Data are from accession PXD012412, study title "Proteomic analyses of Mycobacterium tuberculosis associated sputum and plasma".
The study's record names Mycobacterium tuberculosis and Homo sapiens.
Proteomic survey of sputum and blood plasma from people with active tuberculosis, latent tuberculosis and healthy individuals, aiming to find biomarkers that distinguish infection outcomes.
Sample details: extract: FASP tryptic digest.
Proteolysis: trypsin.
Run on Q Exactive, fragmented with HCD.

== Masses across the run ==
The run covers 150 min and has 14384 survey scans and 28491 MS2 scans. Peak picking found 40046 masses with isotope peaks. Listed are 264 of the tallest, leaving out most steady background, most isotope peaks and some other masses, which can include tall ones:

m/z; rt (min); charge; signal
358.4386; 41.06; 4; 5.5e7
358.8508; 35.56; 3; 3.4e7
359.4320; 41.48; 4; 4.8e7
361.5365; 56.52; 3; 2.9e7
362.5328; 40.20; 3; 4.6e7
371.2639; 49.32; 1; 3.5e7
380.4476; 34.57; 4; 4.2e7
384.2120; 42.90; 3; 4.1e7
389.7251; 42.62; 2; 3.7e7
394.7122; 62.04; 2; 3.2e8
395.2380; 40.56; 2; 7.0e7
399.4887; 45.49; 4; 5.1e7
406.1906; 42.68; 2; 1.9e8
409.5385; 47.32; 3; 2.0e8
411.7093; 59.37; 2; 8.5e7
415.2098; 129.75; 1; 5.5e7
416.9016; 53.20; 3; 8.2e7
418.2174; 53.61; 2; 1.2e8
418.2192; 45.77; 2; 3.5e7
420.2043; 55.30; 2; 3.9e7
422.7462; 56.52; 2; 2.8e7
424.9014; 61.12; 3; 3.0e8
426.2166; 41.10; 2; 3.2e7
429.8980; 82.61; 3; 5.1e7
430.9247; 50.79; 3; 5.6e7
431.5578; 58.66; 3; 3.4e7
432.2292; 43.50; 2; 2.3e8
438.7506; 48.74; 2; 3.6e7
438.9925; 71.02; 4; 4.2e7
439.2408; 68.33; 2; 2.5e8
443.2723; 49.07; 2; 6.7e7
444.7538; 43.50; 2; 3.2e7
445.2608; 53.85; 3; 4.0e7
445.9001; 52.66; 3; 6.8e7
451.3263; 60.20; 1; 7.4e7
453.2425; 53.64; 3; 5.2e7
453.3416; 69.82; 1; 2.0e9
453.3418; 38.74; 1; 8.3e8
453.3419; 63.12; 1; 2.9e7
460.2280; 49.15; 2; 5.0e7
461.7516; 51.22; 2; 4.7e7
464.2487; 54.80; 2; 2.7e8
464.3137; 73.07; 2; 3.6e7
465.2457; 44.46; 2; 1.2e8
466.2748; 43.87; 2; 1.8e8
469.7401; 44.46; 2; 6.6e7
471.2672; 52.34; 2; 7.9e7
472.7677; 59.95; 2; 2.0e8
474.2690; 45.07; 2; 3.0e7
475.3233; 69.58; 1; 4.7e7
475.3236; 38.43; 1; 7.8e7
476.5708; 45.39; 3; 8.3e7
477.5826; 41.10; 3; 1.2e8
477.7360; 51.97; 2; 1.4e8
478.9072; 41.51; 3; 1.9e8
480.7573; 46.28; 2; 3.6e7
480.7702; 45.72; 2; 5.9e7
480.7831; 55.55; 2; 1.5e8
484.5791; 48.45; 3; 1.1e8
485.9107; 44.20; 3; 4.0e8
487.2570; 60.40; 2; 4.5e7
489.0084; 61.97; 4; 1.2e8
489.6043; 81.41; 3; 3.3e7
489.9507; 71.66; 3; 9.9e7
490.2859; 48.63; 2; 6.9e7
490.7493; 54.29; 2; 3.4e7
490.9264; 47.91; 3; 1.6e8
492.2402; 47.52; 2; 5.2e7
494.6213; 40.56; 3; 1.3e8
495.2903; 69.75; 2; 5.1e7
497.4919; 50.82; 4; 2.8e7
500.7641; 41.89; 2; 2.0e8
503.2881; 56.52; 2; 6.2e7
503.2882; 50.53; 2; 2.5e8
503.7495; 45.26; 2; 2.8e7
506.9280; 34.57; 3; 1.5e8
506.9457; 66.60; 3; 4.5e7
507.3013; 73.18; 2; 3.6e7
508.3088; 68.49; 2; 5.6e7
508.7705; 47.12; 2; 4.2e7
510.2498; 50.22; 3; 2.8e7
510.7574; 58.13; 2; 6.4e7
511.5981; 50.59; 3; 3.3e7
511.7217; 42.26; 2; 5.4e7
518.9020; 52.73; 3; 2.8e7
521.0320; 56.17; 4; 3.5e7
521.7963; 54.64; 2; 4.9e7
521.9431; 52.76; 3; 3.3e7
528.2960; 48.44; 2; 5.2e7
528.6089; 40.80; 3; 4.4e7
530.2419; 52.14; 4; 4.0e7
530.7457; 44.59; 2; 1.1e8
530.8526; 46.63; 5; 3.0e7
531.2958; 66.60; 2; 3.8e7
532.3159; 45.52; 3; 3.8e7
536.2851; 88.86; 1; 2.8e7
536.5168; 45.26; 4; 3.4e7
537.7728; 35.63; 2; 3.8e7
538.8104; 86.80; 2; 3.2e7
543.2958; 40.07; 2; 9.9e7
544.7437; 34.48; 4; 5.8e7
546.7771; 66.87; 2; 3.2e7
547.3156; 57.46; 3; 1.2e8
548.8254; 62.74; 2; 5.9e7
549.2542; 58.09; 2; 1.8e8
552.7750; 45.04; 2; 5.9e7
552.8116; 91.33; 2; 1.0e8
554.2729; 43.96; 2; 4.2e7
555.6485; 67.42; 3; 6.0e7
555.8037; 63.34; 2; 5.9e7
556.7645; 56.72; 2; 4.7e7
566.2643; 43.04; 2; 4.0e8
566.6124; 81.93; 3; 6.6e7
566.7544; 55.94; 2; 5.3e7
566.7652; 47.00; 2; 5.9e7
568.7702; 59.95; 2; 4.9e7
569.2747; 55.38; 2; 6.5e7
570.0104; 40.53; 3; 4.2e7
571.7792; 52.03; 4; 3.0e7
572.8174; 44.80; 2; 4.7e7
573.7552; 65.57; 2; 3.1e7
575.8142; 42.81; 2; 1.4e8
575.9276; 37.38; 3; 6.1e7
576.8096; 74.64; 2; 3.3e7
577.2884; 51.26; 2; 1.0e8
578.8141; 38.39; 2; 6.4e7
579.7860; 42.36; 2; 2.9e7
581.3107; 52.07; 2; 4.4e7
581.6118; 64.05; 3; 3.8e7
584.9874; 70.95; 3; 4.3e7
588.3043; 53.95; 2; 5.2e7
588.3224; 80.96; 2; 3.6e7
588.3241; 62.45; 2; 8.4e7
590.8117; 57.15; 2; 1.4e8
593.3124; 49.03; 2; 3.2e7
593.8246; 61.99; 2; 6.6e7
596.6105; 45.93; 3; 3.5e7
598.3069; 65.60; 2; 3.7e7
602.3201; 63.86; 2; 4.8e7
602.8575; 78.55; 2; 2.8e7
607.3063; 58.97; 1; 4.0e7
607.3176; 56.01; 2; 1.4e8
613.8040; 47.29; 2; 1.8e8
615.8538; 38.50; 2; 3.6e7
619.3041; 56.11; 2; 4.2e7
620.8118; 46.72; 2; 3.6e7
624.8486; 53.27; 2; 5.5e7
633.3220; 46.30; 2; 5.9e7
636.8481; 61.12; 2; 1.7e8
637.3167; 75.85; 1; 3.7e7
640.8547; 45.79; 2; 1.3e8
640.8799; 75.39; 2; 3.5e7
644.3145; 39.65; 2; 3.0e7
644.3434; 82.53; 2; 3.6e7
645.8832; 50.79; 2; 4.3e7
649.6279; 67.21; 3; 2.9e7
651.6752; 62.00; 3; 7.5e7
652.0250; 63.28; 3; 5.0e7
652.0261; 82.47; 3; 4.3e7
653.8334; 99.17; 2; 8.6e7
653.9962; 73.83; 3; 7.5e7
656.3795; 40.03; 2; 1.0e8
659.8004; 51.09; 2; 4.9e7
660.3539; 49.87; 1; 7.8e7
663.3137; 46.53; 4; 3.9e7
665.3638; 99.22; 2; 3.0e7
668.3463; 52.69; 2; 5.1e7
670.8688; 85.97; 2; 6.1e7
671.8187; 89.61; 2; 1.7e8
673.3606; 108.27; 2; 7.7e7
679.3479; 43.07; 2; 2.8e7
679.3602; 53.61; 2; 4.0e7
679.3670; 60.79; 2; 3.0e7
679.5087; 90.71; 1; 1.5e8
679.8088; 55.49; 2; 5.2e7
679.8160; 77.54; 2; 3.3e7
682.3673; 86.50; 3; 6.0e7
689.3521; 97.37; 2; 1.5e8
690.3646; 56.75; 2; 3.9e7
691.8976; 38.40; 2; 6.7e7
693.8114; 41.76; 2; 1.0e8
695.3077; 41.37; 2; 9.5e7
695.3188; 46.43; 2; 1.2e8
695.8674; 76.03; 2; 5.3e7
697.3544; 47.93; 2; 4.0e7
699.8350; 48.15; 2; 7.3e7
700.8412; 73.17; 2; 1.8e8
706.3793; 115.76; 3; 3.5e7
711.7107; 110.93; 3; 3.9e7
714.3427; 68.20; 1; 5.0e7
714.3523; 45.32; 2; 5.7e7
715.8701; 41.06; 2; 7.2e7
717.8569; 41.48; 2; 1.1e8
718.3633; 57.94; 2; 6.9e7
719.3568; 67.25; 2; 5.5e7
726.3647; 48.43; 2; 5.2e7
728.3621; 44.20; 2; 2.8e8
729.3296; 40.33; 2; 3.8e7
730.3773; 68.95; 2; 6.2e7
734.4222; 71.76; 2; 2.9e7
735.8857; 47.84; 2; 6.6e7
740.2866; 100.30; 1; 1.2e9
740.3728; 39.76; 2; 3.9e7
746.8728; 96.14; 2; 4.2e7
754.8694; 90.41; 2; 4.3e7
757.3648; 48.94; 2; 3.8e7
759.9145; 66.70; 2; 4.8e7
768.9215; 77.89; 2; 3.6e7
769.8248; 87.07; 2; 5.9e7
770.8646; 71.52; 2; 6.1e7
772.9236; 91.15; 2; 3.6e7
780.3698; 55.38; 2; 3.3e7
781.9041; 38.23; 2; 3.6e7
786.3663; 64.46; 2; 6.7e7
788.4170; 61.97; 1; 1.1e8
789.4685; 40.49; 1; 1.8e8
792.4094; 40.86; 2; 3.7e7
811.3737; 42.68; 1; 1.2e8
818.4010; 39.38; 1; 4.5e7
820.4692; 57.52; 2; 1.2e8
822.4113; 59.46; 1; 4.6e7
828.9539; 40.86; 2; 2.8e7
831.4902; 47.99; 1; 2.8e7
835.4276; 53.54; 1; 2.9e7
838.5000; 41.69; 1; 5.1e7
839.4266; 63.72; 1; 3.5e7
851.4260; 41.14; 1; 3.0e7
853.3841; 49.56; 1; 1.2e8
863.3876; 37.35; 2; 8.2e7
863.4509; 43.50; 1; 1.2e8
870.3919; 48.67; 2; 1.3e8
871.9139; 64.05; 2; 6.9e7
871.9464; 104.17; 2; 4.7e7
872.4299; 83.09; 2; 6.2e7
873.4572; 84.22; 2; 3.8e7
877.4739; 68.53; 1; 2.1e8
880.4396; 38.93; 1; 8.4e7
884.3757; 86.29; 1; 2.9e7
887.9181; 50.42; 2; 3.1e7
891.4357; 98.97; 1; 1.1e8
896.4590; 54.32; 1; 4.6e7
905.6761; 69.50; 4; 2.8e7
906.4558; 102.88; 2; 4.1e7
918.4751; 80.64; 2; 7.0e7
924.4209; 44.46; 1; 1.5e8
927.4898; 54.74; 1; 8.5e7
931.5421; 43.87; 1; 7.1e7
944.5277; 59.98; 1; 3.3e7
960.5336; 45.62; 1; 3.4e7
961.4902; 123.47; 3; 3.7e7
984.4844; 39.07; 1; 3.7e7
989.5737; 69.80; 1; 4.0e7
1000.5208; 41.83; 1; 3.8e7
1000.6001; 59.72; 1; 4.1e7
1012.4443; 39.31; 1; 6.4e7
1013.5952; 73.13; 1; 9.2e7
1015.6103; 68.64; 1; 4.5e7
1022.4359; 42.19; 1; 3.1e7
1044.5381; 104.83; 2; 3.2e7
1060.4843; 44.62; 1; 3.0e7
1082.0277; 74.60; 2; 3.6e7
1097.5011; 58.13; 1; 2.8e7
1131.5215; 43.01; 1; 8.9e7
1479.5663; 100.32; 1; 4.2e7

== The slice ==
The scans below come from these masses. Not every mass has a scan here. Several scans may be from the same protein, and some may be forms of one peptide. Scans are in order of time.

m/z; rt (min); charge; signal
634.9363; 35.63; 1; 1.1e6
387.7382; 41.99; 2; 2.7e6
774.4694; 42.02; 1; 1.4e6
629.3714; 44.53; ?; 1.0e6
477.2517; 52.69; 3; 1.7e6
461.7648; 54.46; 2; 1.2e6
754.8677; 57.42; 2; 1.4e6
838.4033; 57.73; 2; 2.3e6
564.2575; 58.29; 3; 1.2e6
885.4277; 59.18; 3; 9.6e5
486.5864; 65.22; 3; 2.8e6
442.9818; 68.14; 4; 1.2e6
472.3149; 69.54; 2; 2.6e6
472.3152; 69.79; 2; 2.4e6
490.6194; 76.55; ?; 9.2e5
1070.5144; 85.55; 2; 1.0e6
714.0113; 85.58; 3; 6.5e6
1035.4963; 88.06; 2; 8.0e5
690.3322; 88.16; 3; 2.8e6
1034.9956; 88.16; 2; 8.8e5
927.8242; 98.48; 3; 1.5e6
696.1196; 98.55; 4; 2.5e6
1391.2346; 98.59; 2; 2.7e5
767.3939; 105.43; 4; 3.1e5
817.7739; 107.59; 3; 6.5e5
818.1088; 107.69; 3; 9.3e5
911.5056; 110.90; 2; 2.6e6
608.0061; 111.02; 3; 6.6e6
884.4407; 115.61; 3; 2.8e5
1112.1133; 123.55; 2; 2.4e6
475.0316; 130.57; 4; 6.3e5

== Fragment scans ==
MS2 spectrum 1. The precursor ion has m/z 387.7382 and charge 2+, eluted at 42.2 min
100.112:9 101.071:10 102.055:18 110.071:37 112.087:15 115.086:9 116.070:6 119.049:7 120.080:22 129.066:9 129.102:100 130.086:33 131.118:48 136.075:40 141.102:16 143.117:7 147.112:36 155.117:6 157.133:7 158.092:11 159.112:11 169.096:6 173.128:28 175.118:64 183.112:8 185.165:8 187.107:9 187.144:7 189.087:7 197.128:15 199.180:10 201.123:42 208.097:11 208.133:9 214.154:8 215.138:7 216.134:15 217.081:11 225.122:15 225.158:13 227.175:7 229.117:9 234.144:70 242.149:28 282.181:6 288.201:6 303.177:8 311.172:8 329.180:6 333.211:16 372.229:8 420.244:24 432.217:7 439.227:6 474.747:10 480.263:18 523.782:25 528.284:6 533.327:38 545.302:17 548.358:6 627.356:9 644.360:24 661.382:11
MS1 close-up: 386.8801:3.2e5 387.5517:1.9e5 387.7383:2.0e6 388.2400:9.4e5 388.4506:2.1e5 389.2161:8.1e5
Labelled peaks: 147.112 y1 +K; 234.144 y2 +S; 333.211 y3 +V; 420.244 y4 +S; 533.327 y5 +L; 661.382 y6 +Q; 242.149 b2 +LQ; 129.102 y1-H2O; 130.086 y1-NH3; 216.134 y2-H2O; 644.360 y6-NH3; 225.122 b2-NH3; 214.154 a2; 311.172 int QLS-H2O; 329.180 int QLS; 101.071 Q immonium
Best candidate: LQLSVSK
Chance of being right: 0.99

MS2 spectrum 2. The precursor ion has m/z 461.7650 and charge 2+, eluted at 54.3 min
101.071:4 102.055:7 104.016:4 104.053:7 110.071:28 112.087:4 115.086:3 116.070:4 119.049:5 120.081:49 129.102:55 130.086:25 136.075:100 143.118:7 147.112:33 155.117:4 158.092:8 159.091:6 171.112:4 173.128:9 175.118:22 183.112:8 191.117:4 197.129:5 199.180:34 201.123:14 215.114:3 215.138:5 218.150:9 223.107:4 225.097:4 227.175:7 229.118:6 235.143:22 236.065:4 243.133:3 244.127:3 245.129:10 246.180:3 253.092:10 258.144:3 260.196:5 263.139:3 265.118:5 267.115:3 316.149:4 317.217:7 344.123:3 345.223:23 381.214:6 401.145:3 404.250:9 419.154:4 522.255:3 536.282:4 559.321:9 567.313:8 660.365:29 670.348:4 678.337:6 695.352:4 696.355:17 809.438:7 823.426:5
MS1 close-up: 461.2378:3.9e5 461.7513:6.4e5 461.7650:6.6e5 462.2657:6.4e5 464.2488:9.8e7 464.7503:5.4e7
Labelled peaks: 147.112 y1 +K; 260.196 y2 +L; 317.217 y3 +G; 404.250 y4 +S; 567.313 y5 +Y; 696.355 y6 +E; 809.438 y7 +L; 227.175 b2 +LL; 129.102 y1-H2O; 130.086 y1-NH3; 678.337 y6-H2O; 199.180 a2; 258.144 int SGL; 102.055 E immonium; 136.075 Y immonium
Best candidate: LLEYSGLK
Chance of being right: 0.99

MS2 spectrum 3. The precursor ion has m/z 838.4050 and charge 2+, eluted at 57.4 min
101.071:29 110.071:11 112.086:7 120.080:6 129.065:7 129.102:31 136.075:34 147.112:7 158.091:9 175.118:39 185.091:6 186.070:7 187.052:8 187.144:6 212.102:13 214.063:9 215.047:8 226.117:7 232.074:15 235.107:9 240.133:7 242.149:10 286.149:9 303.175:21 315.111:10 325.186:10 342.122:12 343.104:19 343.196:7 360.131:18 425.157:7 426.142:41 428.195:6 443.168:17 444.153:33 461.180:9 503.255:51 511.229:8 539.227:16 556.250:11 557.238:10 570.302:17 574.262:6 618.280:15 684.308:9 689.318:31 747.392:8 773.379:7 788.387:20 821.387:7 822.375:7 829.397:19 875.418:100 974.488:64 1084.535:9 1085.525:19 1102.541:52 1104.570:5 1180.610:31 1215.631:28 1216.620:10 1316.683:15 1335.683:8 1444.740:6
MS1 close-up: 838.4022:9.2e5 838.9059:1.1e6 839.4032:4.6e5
Labelled peaks: 175.118 y1 +R; 303.175 y2 +Q; 503.255 y4 +AE; 618.280 y5 +D; 689.318 y6 +A; 788.387 y7 +V; 875.418 y8 +S; 974.488 y9 +V; 1102.541 y10 +Q; 1215.631 y11 +L; 1316.683 y12 +T; 1444.740 y13 +Q; 232.074 b2 +QC; 360.131 b3 +Q; 461.180 b4 +T; 574.262 b5 +L; 158.091 y1-NH3; 286.149 y2-NH3; 1084.535 y10-H2O; 1085.525 y10-NH3; 214.063 b2-H2O; 215.047 b2-NH3; 342.122 b3-H2O; 343.104 b3-NH3; 443.168 b4-H2O; 444.153 b4-NH3; 556.250 b5-H2O; 557.238 b5-NH3; 684.308 b6-H2O; 101.071 a1; 829.397 precursor-H2O^2+; 242.149 int LQ; 325.186 int QTL-H2O; 343.196 int QTL; 112.086 R-NH3 immonium
Best candidate: QCQTLQVSVADAEQR
Chance of being right: 0.99

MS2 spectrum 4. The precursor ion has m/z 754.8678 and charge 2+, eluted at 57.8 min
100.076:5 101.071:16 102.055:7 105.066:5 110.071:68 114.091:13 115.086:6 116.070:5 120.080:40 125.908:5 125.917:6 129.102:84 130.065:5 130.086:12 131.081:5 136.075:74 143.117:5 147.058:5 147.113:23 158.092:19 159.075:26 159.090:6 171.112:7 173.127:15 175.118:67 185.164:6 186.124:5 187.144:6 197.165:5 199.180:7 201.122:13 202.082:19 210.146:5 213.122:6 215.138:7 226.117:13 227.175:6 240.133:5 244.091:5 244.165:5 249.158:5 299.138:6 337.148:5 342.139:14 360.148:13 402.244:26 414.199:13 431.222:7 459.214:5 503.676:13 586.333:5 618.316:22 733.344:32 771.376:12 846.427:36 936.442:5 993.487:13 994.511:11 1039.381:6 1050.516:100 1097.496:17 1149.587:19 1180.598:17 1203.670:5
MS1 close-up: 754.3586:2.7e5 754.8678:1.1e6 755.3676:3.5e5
Labelled peaks: 175.118 y1 +R; 402.244 y3 +QV; 618.316 y5 +TD; 733.344 y6 +D; 846.427 y7 +I; 993.487 y8 +F; 1050.516 y9 +G; 1149.587 y10 +V; 159.075 b2 +AS; 360.148 b4 +SN; 459.214 b5 +V; 158.092 y1-NH3; 342.139 b4-H2O; 131.081 a2; 431.222 a5; 202.082 int SN; 244.091 int DQ; 101.071 Q immonium; 120.080 F immonium
Best candidate: ASSNVGFIDTDQVR
Chance of being right: 0.99

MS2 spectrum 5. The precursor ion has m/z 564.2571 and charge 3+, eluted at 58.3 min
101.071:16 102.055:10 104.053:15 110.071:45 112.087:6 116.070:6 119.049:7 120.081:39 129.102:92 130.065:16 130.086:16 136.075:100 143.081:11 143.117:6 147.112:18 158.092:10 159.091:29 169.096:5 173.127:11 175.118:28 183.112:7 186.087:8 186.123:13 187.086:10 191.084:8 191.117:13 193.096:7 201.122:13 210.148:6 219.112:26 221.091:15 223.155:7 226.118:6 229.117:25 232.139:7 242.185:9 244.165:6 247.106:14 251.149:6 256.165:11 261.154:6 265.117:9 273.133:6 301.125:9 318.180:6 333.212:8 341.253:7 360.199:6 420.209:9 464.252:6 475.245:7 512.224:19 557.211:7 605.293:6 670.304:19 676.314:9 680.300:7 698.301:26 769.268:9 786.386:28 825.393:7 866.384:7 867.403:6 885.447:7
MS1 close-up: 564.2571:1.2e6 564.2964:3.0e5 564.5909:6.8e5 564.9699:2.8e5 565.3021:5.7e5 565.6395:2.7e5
Labelled peaks: 420.209 y4; 605.293 y6 +NA; 676.314 y7 +A; 301.125 b2 +HY; 512.224 b5 +GPG; 698.301 b6 +W; 102.055 y1-H2O; 680.300 b6-H2O; 866.384 b8-H2O; 273.133 a2; 670.304 a6; 104.053 M immonium; 110.071 H immonium; 136.075 Y immonium; 159.091 W immonium
Best candidate: HYGPGWVSMANAGKDT
Chance of being right: 0.75

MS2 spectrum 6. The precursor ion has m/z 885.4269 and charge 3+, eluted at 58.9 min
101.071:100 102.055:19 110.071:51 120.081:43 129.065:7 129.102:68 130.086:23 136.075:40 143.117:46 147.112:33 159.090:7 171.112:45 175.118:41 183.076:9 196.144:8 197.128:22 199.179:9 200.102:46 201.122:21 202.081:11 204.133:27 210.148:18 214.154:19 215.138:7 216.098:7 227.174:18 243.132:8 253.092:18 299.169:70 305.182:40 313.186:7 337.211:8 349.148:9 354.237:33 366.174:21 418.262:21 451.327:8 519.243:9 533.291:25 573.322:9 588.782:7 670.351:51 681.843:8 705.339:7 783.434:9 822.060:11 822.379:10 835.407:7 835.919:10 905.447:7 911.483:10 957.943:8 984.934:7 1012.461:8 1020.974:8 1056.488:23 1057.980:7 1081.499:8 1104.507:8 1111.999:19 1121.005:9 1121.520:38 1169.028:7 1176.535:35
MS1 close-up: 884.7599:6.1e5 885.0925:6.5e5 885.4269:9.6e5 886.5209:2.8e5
Labelled peaks: 147.112 y1 +K; 204.133 y2 +G; 305.182 y3 +T; 418.262 y4 +I; 533.291 y5 +D; 670.351 y6 +H; 783.434 y7 +I; 911.483 y8 +Q; 957.943 y17^2+; 171.112 b2 +VA; 299.169 b3 +Q; 129.102 y1-H2O; 130.086 y1-NH3; 201.122 y4-NH3^2+; 143.117 a2; 313.186 int AQL; 366.174 int IHD; 101.071 Q immonium; 102.055 E immonium; 110.071 H immonium
Best candidate: VAQLEAQCQEPCKDTVQIHDITGK
Chance of being right: 0.90

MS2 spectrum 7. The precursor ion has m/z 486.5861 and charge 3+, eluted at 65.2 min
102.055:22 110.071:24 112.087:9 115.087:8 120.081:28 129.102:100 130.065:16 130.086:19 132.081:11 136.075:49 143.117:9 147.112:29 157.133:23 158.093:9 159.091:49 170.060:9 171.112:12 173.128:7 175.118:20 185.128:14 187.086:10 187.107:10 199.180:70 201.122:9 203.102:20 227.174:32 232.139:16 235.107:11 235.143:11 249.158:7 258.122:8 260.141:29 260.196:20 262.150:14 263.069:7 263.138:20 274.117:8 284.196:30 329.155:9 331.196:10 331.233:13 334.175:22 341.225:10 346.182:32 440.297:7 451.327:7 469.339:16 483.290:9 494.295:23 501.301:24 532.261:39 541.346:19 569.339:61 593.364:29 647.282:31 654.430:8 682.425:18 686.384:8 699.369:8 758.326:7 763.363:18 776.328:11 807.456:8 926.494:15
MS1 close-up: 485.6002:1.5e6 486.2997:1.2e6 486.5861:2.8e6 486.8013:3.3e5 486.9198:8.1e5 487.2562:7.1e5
Labelled peaks: 175.118 y1 +R; 232.139 y2 +G; 346.182 y3 +N; 532.261 y4 +W; 647.282 y5 +D; 776.328 y6 +E; 185.128 b2 +AL; 341.225 b3 +R; 440.297 b4 +V; 569.339 b5 +E; 682.425 b6 +L; 926.494 b8 +ED; 158.093 y1-NH3; 329.155 y3-NH3; 258.122 y4-NH3^2+; 758.326 y6-H2O; 157.133 a2; 541.346 a5; 654.430 a6; 102.055 E immonium; 112.087 R-NH3 immonium; 159.091 W immonium
Best candidate: ALRVELEDWNGR
Chance of being right: 0.99

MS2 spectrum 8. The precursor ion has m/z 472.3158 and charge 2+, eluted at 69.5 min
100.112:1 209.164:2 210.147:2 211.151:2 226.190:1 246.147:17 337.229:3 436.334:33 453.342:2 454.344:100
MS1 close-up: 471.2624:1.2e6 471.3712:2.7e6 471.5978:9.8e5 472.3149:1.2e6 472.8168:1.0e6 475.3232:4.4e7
Labelled peaks: nothing assigned
Best candidate: TLLISKIR
Chance of being right: 0.30

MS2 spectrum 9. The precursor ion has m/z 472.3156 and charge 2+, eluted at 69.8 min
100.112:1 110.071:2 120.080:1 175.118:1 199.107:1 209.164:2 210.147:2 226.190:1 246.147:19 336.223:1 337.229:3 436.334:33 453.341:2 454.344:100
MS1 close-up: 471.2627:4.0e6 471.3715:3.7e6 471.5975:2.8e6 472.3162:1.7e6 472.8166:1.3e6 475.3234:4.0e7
Labelled peaks: 175.118 y1 +R
Best candidate: TLLISKIR
Chance of being right: 0.30

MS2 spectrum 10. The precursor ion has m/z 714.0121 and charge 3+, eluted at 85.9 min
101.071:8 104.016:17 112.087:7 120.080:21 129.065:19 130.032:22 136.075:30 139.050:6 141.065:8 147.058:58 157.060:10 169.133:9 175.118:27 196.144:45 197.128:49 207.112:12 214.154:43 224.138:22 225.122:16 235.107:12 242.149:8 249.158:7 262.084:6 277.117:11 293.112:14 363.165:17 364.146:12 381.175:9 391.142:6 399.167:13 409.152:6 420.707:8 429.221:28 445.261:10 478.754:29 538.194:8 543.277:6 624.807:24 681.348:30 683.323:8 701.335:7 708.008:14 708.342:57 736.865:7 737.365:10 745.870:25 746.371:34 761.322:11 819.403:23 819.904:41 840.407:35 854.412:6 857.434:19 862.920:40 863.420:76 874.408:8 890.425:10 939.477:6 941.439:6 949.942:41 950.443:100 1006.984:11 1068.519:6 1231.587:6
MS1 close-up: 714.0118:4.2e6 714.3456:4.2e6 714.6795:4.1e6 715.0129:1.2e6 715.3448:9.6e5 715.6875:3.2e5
Labelled peaks: 175.118 y1 +R; 445.261 y3 +NR; 857.434 y6 +PWE; 429.221 y6^2+; 478.754 y7^2+ +V; 543.277 y8^2+ +E; 624.807 y9^2+ +Y; 681.348 y10^2+ +I; 745.870 y11^2+ +E; 819.403 y12^2+ +F; 862.920 y13^2+ +S; 949.942 y14^2+ +C(pam); 242.149 b2 +QL; 840.407 y6-NH3; 420.707 y6-NH3^2+; 939.477 y7-NH3; 1068.519 y8-NH3; 1231.587 y9-NH3; 736.865 y11-H2O^2+; 854.412 y13-NH3^2+; 224.138 b2-H2O; 225.122 b2-NH3; 399.167 b3-NH3; 761.322 b6-H2O; 874.408 b7-H2O; 101.071 a1; 214.154 a2; 708.008 precursor-H2O^3+; 708.342 precursor-NH3^3+; 169.133 int VP-CO; 197.128 int VP; 207.112 int SF-CO; 235.107 int SF; 262.084 int C(pam)S; 277.117 int FE; 293.112 int YE; 364.146 int SFE; 391.142 int C(pam)SF-H2O; 409.152 int C(pam)SF; 538.194 int C(pam)SFE; 683.323 int PWENR; 112.087 R-NH3 immonium; 120.080 F immonium; 136.075 Y immonium; 737.365 y11-H2O^2+ 13C; 746.371 y11^2+ 13C; 819.904 y12^2+ 13C; 863.420 y13^2+ 13C
Best candidate: QLC(pam)SFEIYEVPWENRR
Chance of being right: 0.90

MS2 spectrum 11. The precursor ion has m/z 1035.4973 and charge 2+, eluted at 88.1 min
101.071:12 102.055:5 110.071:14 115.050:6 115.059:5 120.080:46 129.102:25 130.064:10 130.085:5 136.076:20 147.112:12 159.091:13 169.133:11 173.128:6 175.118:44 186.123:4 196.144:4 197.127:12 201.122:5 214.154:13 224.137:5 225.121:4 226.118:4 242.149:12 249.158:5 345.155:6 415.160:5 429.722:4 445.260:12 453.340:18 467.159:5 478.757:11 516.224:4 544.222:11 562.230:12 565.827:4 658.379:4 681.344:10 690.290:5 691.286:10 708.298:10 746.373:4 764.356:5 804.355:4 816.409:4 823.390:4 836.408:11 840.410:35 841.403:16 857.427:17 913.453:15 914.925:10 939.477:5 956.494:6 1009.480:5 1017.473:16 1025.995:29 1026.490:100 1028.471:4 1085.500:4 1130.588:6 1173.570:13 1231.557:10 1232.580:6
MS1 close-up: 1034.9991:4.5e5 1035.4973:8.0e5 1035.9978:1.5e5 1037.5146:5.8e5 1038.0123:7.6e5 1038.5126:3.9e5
Labelled peaks: 175.118 y1 +R; 445.260 y3 +NR; 857.427 y6 +PWE; 956.494 y7 +V; 681.344 y10^2+ +IYE; 242.149 b2 +QL; 345.155 b3 +C; 708.298 b6 +SFE; 840.410 y6-NH3; 939.477 y7-NH3; 1231.557 y9-NH3; 224.137 b2-H2O; 225.121 b2-NH3; 415.160 b4-NH3; 562.230 b5-NH3; 690.290 b6-H2O; 804.355 b7-NH3; 101.071 a1; 214.154 a2; 1025.995 precursor-H2O^2+; 1026.490 precursor-NH3^2+; 169.133 int VP-CO; 197.127 int VP; 467.159 int CSFE; 102.055 E immonium; 120.080 F immonium; 136.076 Y immonium; 159.091 W immonium
Best candidate: QLCSFEIYEVPWENRR isolated at M+1
Chance of being right: 0.90

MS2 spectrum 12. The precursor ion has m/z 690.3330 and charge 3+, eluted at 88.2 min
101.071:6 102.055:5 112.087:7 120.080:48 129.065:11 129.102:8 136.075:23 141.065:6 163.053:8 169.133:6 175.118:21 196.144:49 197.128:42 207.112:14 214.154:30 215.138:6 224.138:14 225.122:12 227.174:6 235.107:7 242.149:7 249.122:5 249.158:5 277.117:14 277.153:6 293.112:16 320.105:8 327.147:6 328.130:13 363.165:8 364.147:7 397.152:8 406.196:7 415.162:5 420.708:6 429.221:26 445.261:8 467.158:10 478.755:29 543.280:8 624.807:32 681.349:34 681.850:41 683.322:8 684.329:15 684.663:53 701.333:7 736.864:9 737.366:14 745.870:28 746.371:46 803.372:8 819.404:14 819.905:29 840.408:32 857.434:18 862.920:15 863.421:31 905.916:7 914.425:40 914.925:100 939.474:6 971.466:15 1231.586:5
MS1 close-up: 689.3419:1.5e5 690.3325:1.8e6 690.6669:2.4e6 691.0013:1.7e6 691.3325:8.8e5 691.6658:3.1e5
Compared with scan 10, this peptide measures about 71.04 Da lighter. Recurring here: that scan's y6^2+, y7^2+, y8^2+, y9^2+, y10^2+, y11^2+, y12^2+ and y13^2+. Shifted by that mass, divided by the ion's charge: that scan's y14^2+ to 914.425.
Labelled peaks: 175.118 y1 +R; 445.261 y3 +NR; 857.434 y6 +PWE; 429.221 y6^2+; 478.755 y7^2+ +V; 543.280 y8^2+ +E; 624.807 y9^2+ +Y; 681.349 y10^2+ +I; 745.870 y11^2+ +E; 819.404 y12^2+ +F; 862.920 y13^2+ +S; 914.425 y14^2+ +C; 242.149 b2 +QL; 840.408 y6-NH3; 420.708 y6-NH3^2+; 939.474 y7-NH3; 1231.586 y9-NH3; 736.864 y11-H2O^2+; 905.916 y14-NH3^2+; 224.138 b2-H2O; 225.122 b2-NH3; 327.147 b3-H2O; 328.130 b3-NH3; 415.162 b4-NH3; 803.372 b7-H2O; 101.071 a1; 214.154 a2; 684.329 precursor-H2O^3+; 684.663 precursor-NH3^3+; 169.133 int VP-CO; 197.128 int VP; 207.112 int SF-CO; 235.107 int SF; 249.122 int FE-CO; 249.158 int IY-CO; 277.117 int FE; 277.153 int IY; 293.112 int YE; 364.147 int SFE; 406.196 int EIY; 467.158 int CSFE; 683.322 int PWENR; 102.055 E immonium; 112.087 R-NH3 immonium; 120.080 F immonium; 136.075 Y immonium; 681.850 y10^2+ 13C; 737.366 y11-H2O^2+ 13C; 746.371 y11^2+ 13C; 863.421 y13^2+ 13C
Best candidate: QLCSFEIYEVPWENRR
Chance of being right: 0.99

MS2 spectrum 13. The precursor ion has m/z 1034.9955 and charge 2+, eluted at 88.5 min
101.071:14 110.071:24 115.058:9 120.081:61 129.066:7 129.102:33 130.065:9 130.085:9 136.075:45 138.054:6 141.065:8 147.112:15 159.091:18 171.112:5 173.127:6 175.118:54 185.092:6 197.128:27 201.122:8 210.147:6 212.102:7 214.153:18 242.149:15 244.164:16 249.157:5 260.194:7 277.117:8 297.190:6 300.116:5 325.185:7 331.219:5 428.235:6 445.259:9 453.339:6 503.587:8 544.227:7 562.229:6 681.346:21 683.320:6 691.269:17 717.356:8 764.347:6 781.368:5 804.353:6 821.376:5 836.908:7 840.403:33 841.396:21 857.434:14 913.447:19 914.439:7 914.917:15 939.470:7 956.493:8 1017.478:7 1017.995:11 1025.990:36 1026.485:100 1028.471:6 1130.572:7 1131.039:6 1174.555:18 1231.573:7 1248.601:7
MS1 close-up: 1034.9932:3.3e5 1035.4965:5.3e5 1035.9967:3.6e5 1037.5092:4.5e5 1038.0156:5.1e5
The same neutral mass as scan 12, in a different charge state and at about the same time. The peaks in common include that scan's b2, y1, y3, y6, y10^2+ and y14^2+.
Labelled peaks: 175.118 y1 +R; 331.219 y2 +R; 445.259 y3 +N; 857.434 y6 +PWE; 956.493 y7 +V; 1248.601 y9 +YE; 681.346 y10^2+ +I; 914.439 y14^2+; 242.149 b2 +QL; 821.376 b7; 428.235 y3-NH3; 840.403 y6-NH3; 939.470 y7-NH3; 1231.573 y9-NH3; 562.229 b5-NH3; 691.269 b6-NH3; 804.353 b7-NH3; 101.071 a1; 214.153 a2; 1025.990 precursor-H2O^2+; 1026.485 precursor-NH3^2+; 197.128 int VP; 277.117 int FE; 683.320 int PWENR; 120.081 F immonium; 136.075 Y immonium; 159.091 W immonium
Best candidate: QLCSFEIYEVPWENRR
Chance of being right: 0.99

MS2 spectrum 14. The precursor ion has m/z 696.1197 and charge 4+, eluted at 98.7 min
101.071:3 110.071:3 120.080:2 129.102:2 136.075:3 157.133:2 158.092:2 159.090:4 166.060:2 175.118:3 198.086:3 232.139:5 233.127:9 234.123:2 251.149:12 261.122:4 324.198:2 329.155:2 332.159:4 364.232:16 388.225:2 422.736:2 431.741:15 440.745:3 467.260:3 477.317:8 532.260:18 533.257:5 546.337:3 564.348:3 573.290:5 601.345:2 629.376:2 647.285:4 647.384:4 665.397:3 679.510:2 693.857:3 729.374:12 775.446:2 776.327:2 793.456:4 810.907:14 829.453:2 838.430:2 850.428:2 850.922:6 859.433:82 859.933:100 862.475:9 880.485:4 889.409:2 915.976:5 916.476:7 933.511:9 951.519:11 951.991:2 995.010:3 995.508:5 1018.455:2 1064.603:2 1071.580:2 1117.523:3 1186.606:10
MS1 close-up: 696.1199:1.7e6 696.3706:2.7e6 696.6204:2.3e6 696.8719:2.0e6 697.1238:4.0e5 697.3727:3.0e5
Against scan 7, this peptide measures about 1323.71 Da heavier. Shared peaks include scan 7's y1, y2, y4, y5 and y6.
Labelled peaks: 175.118 y1 +R; 232.139 y2 +G; 532.260 y4 +WN; 647.285 y5 +D; 776.327 y6 +E; 889.409 y7 +L; 1018.455 y8 +E; 1117.523 y9 +V; 693.857 y11^2+ +LR; 729.374 y12^2+ +A; 810.907 y13^2+ +Y; 859.433 y14^2+ +P; 573.290 y14^3+; 915.976 y15^2+ +I; 995.010 y17^2+ +SA; 251.149 b2 +IH; 364.232 b3 +L; 477.317 b4 +I; 564.348 b5 +S; 665.397 b6 +T; 793.456 b7 +Q; 880.485 b8 +S; 440.745 b8^2+; 951.519 b9 +A; 1064.603 b10 +I; 158.092 y1-NH3; 329.155 y3-NH3; 850.428 y14-H2O^2+; 850.922 y14-NH3^2+; 546.337 b5-H2O; 647.384 b6-H2O; 324.198 b6-H2O^2+; 775.446 b7-H2O; 388.225 b7-H2O^2+; 862.475 b8-H2O; 431.741 b8-H2O^2+; 933.511 b9-H2O; 467.260 b9-H2O^2+; 233.127 int PY-CO; 261.122 int PY; 332.159 int PYA; 601.345 int PYALR; 101.071 Q immonium; 110.071 H immonium; 136.075 Y immonium; 159.090 W immonium; 859.933 y14^2+ 13C; 916.476 y15^2+ 13C; 995.508 y17^2+ 13C
Best candidate: IHLISTQSAIPYALRVELEDWNGR
Chance of being right: 0.99

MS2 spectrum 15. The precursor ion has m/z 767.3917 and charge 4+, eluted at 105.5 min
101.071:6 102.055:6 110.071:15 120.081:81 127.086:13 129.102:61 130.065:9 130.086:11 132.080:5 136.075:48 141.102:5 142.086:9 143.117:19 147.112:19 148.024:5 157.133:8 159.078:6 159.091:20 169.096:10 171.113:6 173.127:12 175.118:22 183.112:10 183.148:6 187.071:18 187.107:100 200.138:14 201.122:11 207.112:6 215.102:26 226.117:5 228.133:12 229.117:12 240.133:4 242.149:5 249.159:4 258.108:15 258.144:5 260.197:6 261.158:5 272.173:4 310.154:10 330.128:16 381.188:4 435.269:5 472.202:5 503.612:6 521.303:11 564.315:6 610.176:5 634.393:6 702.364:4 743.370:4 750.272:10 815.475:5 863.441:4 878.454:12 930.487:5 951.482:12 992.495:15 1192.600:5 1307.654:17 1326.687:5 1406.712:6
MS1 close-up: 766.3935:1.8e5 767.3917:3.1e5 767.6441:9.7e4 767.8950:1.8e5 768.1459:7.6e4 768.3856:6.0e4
Labelled peaks: 147.112 y1 +K; 260.197 y2 +L; 521.303 y4 +NF; 261.158 y4^2+; 634.393 y5 +I; 878.454 y7 +DE; 992.495 y8 +N; 1192.600 y10 +SL; 1307.654 y11 +D; 1406.712 y12 +V; 951.482 y25^3+; 215.102 b2 +DV; 330.128 b3 +D; 472.202 b5 +AA; 129.102 y1-H2O; 130.086 y1-NH3; 187.107 a2; 159.078 int DA-CO; 173.127 int SL-CO; 183.112 int SL-H2O; 187.071 int DA; 200.138 int AK; 201.122 int SL; 228.133 int LN; 229.117 int LN(deam); 258.108 int DAA; 102.055 E immonium; 120.081 F immonium; 136.075 Y immonium
Best candidate: DVDAAYLN(deam)KVELEAKVDSLNDEINFLK
Chance of being right: 0.65
Other possibilities: DVDAAYLNKVELEAKVDSLNDEINFLK isolated at M+1 (0.15)
Deamidation and a 13C precursor both add about 1 Da.

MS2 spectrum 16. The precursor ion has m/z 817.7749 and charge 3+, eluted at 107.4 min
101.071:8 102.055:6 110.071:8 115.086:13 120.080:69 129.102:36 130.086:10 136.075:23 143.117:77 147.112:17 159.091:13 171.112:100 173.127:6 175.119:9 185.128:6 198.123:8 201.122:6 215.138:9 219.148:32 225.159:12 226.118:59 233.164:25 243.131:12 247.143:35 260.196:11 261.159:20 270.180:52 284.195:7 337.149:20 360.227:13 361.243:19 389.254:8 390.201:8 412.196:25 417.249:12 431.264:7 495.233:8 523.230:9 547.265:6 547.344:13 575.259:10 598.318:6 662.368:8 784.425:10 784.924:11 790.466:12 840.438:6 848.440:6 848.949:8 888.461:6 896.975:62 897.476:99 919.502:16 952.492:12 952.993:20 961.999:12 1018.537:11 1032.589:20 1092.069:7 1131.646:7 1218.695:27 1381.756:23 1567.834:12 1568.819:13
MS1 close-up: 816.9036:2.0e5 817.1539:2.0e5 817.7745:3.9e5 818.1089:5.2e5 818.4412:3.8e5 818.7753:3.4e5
Labelled peaks: 147.112 y1 +K; 260.196 y2 +L; 361.243 y3 +T; 547.344 y5 +SV; 662.368 y6 +D; 790.466 y7 +K; 919.502 y8 +E; 1032.589 y9 +L; 1131.646 y10 +V; 1218.695 y11 +S; 1381.756 y12 +Y; 1567.834 y13 +W; 784.425 y13^2+; 848.440 y14^2+ +Q; 896.975 y15^2+ +P; 171.112 b2 +AV; 270.180 b3 +V; 417.249 b4 +F; 952.993 b16^2+; 129.102 y1-H2O; 130.086 y1-NH3; 888.461 y15-NH3^2+; 952.492 y16-H2O^2+; 143.117 a2; 389.254 a4; 173.127 int VT-CO; 198.123 int PQ-CO; 201.122 int VT; 215.138 int TL; 219.148 int VF-CO; 226.118 int PQ; 233.164 int FL-CO; 243.131 int LE; 247.143 int VF; 261.159 int FL; 360.227 int VFL; 390.201 int FLE; 412.196 int PQW; 575.259 int PQWY; 101.071 Q immonium; 102.055 E immonium; 120.080 F immonium; 136.075 Y immonium; 159.091 W immonium; 784.924 y13^2+ 13C; 848.949 y14^2+ 13C; 897.476 y15^2+ 13C
Best candidate: AVVFLEPQWYSVLEKDSVTLK
Chance of being right: 0.99

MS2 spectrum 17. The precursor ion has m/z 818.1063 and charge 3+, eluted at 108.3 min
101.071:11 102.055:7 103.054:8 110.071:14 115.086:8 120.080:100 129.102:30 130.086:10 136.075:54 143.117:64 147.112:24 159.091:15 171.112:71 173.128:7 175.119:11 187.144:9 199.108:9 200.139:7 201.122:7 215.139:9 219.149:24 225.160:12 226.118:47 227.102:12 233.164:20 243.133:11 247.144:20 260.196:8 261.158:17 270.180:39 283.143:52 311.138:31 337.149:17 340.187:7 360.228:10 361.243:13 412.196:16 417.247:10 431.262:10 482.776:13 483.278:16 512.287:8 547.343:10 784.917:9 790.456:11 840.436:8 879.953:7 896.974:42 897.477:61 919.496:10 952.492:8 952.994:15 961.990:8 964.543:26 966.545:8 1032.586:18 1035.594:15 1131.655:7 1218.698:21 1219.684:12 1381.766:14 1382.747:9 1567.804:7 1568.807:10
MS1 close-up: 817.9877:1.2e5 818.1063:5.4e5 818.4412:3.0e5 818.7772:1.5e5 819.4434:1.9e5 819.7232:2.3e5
Labelled peaks: 147.112 y1 +K; 260.196 y2 +L; 361.243 y3 +T; 547.343 y5 +SV; 790.456 y7 +KD; 919.496 y8 +E; 1032.586 y9 +L; 1131.655 y10 +V; 1218.698 y11 +S; 1381.766 y12 +Y; 896.974 y15^2+ +PQW; 171.112 b2 +AV; 270.180 b3 +V; 417.247 b4 +F; 952.994 b16^2+; 129.102 y1-H2O; 130.086 y1-NH3; 952.492 y16-H2O^2+; 143.117 a2; 173.128 int VT-CO; 187.144 int TL-CO; 199.108 int EP-CO; 201.122 int VT; 215.139 int TL; 219.149 int VF-CO; 226.118 int PQ; 227.102 int EP; 233.164 int FL-CO; 243.133 int LE; 247.144 int VF; 261.158 int FL; 340.187 int LEP; 360.228 int VFL; 412.196 int PQW; 101.071 Q immonium; 102.055 E immonium; 120.080 F immonium; 136.075 Y immonium; 159.091 W immonium; 897.477 y15^2+ 13C
Best candidate: AVVFLEPQWYSVLEKDSVTLK isolated at M+1
Chance of being right: 0.80

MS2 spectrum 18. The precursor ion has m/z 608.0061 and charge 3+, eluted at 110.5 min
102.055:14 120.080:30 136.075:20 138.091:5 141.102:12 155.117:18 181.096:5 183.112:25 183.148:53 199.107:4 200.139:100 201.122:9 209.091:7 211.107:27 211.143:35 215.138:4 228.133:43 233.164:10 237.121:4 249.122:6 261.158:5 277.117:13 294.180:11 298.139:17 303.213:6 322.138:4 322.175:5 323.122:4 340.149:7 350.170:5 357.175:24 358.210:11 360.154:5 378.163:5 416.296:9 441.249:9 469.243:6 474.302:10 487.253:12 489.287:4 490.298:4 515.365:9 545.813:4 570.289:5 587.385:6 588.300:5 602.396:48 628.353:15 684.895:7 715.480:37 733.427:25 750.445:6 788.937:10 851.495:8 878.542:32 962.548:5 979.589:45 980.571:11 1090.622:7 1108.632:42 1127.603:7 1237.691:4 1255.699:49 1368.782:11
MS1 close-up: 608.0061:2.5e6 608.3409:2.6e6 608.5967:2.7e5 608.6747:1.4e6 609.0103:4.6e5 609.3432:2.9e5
Labelled peaks: 303.213 y2 +RK; 416.296 y3 +L; 515.365 y4 +V; 602.396 y5 +S; 715.480 y6 +L; 878.542 y7 +Y; 979.589 y8 +T; 490.298 y8^2+; 1108.632 y9 +E; 1255.699 y10 +F; 628.353 y10^2+; 1368.782 y11 +L; 684.895 y11^2+; 733.427 y12^2+ +P; 489.287 y12^3+; 228.133 b2 +NL; 357.175 b3 +E; 1090.622 y9-H2O; 545.813 y9-H2O^2+; 1237.691 y10-H2O; 788.937 y13-H2O^2+; 211.107 b2-NH3; 340.149 b3-NH3; 200.139 a2; 183.112 int LS-H2O; 183.148 int PL-CO; 201.122 int LS; 211.143 int PL; 233.164 int LF-CO; 249.122 int FE-CO; 261.158 int LF; 277.117 int FE; 358.210 int PLF; 360.154 int FET-H2O; 378.163 int FET; 487.253 int EPLF; 588.300 int PLFET; 102.055 E immonium; 120.080 F immonium; 136.075 Y immonium
Best candidate: NLEPLFETYLSVLRK
Chance of being right: 0.99

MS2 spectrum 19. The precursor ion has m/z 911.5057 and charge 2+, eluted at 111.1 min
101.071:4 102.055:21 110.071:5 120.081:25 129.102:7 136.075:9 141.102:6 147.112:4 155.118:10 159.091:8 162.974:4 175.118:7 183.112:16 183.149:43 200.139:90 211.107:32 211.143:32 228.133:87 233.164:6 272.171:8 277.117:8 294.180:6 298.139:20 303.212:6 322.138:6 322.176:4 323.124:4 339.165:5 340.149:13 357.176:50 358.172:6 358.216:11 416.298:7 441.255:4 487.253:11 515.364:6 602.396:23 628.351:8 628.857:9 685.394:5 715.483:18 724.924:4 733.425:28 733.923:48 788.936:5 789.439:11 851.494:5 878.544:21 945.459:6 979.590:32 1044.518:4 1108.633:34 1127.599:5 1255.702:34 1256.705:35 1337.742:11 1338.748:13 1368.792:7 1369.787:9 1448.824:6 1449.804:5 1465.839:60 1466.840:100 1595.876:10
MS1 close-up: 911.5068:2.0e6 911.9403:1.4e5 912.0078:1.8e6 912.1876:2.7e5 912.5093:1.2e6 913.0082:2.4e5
Same neutral mass as scan 18, at another charge. The peaks in common include scan 18's y6, y7, y8, y9, y10, y10^2+, y11 and y12^2+.
Labelled peaks: 147.112 y1 +K; 303.212 y2 +R; 416.298 y3 +L; 515.364 y4 +V; 602.396 y5 +S; 715.483 y6 +L; 878.544 y7 +Y; 979.590 y8 +T; 1108.633 y9 +E; 1255.702 y10 +F; 628.351 y10^2+; 1368.792 y11 +L; 1465.839 y12 +P; 733.425 y12^2+; 228.133 b2 +NL; 357.176 b3 +E; 129.102 y1-H2O; 788.936 y13-H2O^2+; 211.107 b2-NH3; 339.165 b3-H2O; 340.149 b3-NH3; 200.139 a2; 183.149 int PL-CO; 211.143 int PL; 277.117 int FE; 487.253 int EPLF; 102.055 E immonium; 120.081 F immonium; 136.075 Y immonium; 628.857 y10^2+ 13C; 733.923 y12^2+ 13C; 1256.705 y10 13C; 1369.787 y11 13C; 1466.840 y12 13C
Best candidate: NLEPLFETYLSVLRK
Chance of being right: 0.99

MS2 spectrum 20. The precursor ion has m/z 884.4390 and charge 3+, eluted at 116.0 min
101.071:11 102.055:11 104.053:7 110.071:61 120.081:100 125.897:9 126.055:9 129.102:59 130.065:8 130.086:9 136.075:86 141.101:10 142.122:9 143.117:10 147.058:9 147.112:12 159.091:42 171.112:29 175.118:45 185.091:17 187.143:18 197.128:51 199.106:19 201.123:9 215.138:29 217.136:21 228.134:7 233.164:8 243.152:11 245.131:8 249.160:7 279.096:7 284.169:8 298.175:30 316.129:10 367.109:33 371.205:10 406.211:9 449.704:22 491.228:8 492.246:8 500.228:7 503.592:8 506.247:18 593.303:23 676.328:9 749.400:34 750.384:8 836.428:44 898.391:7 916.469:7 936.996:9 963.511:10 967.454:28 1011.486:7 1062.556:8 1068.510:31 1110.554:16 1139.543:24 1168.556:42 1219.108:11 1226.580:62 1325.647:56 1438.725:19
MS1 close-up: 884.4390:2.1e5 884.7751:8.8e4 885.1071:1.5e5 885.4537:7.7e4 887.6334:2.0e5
Labelled peaks: 175.118 y1 +R; 593.303 y5; 749.400 y7 +GV; 836.428 y8 +S; 967.454 y9 +M; 1068.510 y10 +T; 1139.543 y11 +A; 1226.580 y12 +S; 1325.647 y13 +V; 1438.725 y14 +L; 1168.556 y22^2+; 1219.108 y23^2+ +T; 215.138 b2 +LT; 197.128 b2-H2O; 298.175 b3-H2O; 187.143 a2; 171.112 int TP-CO; 199.106 int TP; 201.123 int VT; 228.134 int LN; 104.053 M immonium; 110.071 H immonium; 136.075 Y immonium
Best candidate: LTTPTYGDLNHLVSATMSGVTTCLR
Chance of being right: 0.99

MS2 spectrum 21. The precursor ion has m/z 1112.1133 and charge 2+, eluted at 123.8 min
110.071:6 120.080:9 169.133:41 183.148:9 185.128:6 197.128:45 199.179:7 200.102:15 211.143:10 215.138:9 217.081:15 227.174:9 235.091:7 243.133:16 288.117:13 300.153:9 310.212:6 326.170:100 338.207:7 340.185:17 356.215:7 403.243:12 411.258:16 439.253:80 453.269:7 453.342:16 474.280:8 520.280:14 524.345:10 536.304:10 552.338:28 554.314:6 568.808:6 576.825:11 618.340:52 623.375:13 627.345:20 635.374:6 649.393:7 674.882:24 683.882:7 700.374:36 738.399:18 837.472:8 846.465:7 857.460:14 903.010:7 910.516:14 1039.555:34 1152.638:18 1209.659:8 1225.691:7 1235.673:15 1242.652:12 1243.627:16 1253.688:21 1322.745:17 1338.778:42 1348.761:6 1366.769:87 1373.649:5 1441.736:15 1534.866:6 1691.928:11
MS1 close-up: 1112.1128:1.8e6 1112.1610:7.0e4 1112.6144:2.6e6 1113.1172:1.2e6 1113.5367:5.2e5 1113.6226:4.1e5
Labelled peaks: 235.091 y2 +DT; 857.460 y8; 403.243 b3 +VFR; 474.280 b4 +A; 700.374 b6 +PE; 910.516 b8 +PL; 1039.555 b9 +E; 1152.638 b10 +L; 576.825 b10^2+; 1253.688 b11 +T; 627.345 b11^2+; 1366.769 b12 +L; 683.882 b12^2+; 1691.928 b15 +PVE; 846.465 b15^2+; 903.010 b16^2+ +L; 217.081 y2-H2O; 288.117 y3-H2O; 1235.673 b11-H2O; 618.340 b11-H2O^2+; 1348.761 b12-H2O; 674.882 b12-H2O^2+; 837.472 b15-H2O^2+; 1225.691 a11; 1338.778 a12; 169.133 int PV-CO; 183.148 int PL-CO; 185.128 int LA; 197.128 int PV; 199.179 int LL-CO; 211.143 int PL; 215.138 int LT; 227.174 int LL; 243.133 int LE; 300.153 int LAD; 310.212 int LPV; 326.170 int PVE; 338.207 int LEL-H2O; 340.185 int EPL; 356.215 int LEL; 411.258 int TLPV; 439.253 int LPVE; 453.269 int PLEL; 552.338 int PVELL; 554.314 int PLELT; 623.375 int PVELLA; 120.080 F immonium
Best candidate: VFRAPEPLELTLPVELLADT
Chance of being right: 0.99

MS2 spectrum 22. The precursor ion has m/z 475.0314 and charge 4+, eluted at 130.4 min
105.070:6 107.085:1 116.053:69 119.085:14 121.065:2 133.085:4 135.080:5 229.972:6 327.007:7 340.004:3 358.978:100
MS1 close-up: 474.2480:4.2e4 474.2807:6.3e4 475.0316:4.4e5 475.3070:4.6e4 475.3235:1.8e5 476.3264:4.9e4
Labelled peaks: nothing assigned
Best candidate: not identified

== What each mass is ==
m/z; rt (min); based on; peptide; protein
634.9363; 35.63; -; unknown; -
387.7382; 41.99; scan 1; LQLSVSK; BPIFB2
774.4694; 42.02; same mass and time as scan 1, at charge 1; LQLSVSK; BPIFB2
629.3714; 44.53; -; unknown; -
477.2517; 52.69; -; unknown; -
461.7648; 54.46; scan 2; LLEYSGLK; A2ML1
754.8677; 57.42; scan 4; ASSNVGFIDTDQVR; BPIFB2
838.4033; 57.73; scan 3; QCQTLQVSVADAEQR; KRT4 (or a close relative), a contaminant
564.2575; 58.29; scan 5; HYGPGWVSMANAGKDT (uncertain); PPIB, if the peptide is right
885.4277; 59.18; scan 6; VAQLEAQCQEPCKDTVQIHDITGK; FGG
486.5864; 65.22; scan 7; ALRVELEDWNGR; FGG
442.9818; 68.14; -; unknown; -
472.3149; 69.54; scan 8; TLLISKIR (only a guess); TUBB (or a close relative), if the peptide is right
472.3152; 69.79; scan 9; TLLISKIR (only a guess); TUBB (or a close relative), if the peptide is right
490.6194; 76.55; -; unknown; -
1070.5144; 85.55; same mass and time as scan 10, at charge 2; QLC(pam)SFEIYEVPWENRR; CST1
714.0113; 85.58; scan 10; QLC(pam)SFEIYEVPWENRR; CST1
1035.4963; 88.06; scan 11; QLCSFEIYEVPWENRR isolated at M+1; CST1
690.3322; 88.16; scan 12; QLCSFEIYEVPWENRR; CST1
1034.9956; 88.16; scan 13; QLCSFEIYEVPWENRR; CST1
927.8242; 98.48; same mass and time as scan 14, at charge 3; IHLISTQSAIPYALRVELEDWNGR; FGG
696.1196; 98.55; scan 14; IHLISTQSAIPYALRVELEDWNGR; FGG
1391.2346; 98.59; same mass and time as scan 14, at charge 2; IHLISTQSAIPYALRVELEDWNGR; FGG
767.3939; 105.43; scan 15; DVDAAYLN(deam)KVELEAKVDSLNDEINFLK (uncertain); KRT4 (or a close relative), a contaminant, if the peptide is right
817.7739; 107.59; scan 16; AVVFLEPQWYSVLEKDSVTLK; FCGR3B
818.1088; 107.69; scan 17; AVVFLEPQWYSVLEKDSVTLK isolated at M+1 (uncertain); FCGR3B, if the peptide is right
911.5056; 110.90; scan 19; NLEPLFETYLSVLRK; KRT4 (or a close relative), a contaminant
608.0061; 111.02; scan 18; NLEPLFETYLSVLRK; KRT4 (or a close relative), a contaminant
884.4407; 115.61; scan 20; LTTPTYGDLNHLVSATMSGVTTCLR; TUBB (or a close relative)
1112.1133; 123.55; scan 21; VFRAPEPLELTLPVELLADT; BPIFB2
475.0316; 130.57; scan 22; unknown; -

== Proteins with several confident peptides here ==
- Scans 1, 4 and 21: 3 peptides of BPI fold-containing family B member 2 (BPIFB2, Q8N4F0). These scans cover residues 101-120, 366-372 and 390-403 of its 458 residues.
- Scans 3, 18 and 19: 2 peptides of Keratin, type II cytoskeletal 4 (KRT4, P19013), a common contaminant. These scans cover residues 183-197 and 375-389 of its 520 residues. Scan 15 may belong here too.
- Scans 6, 7 and 14: 3 peptides of Fibrinogen gamma chain (FGG, P02679). These scans cover residues 154-177 and 259-282 of its 453 residues.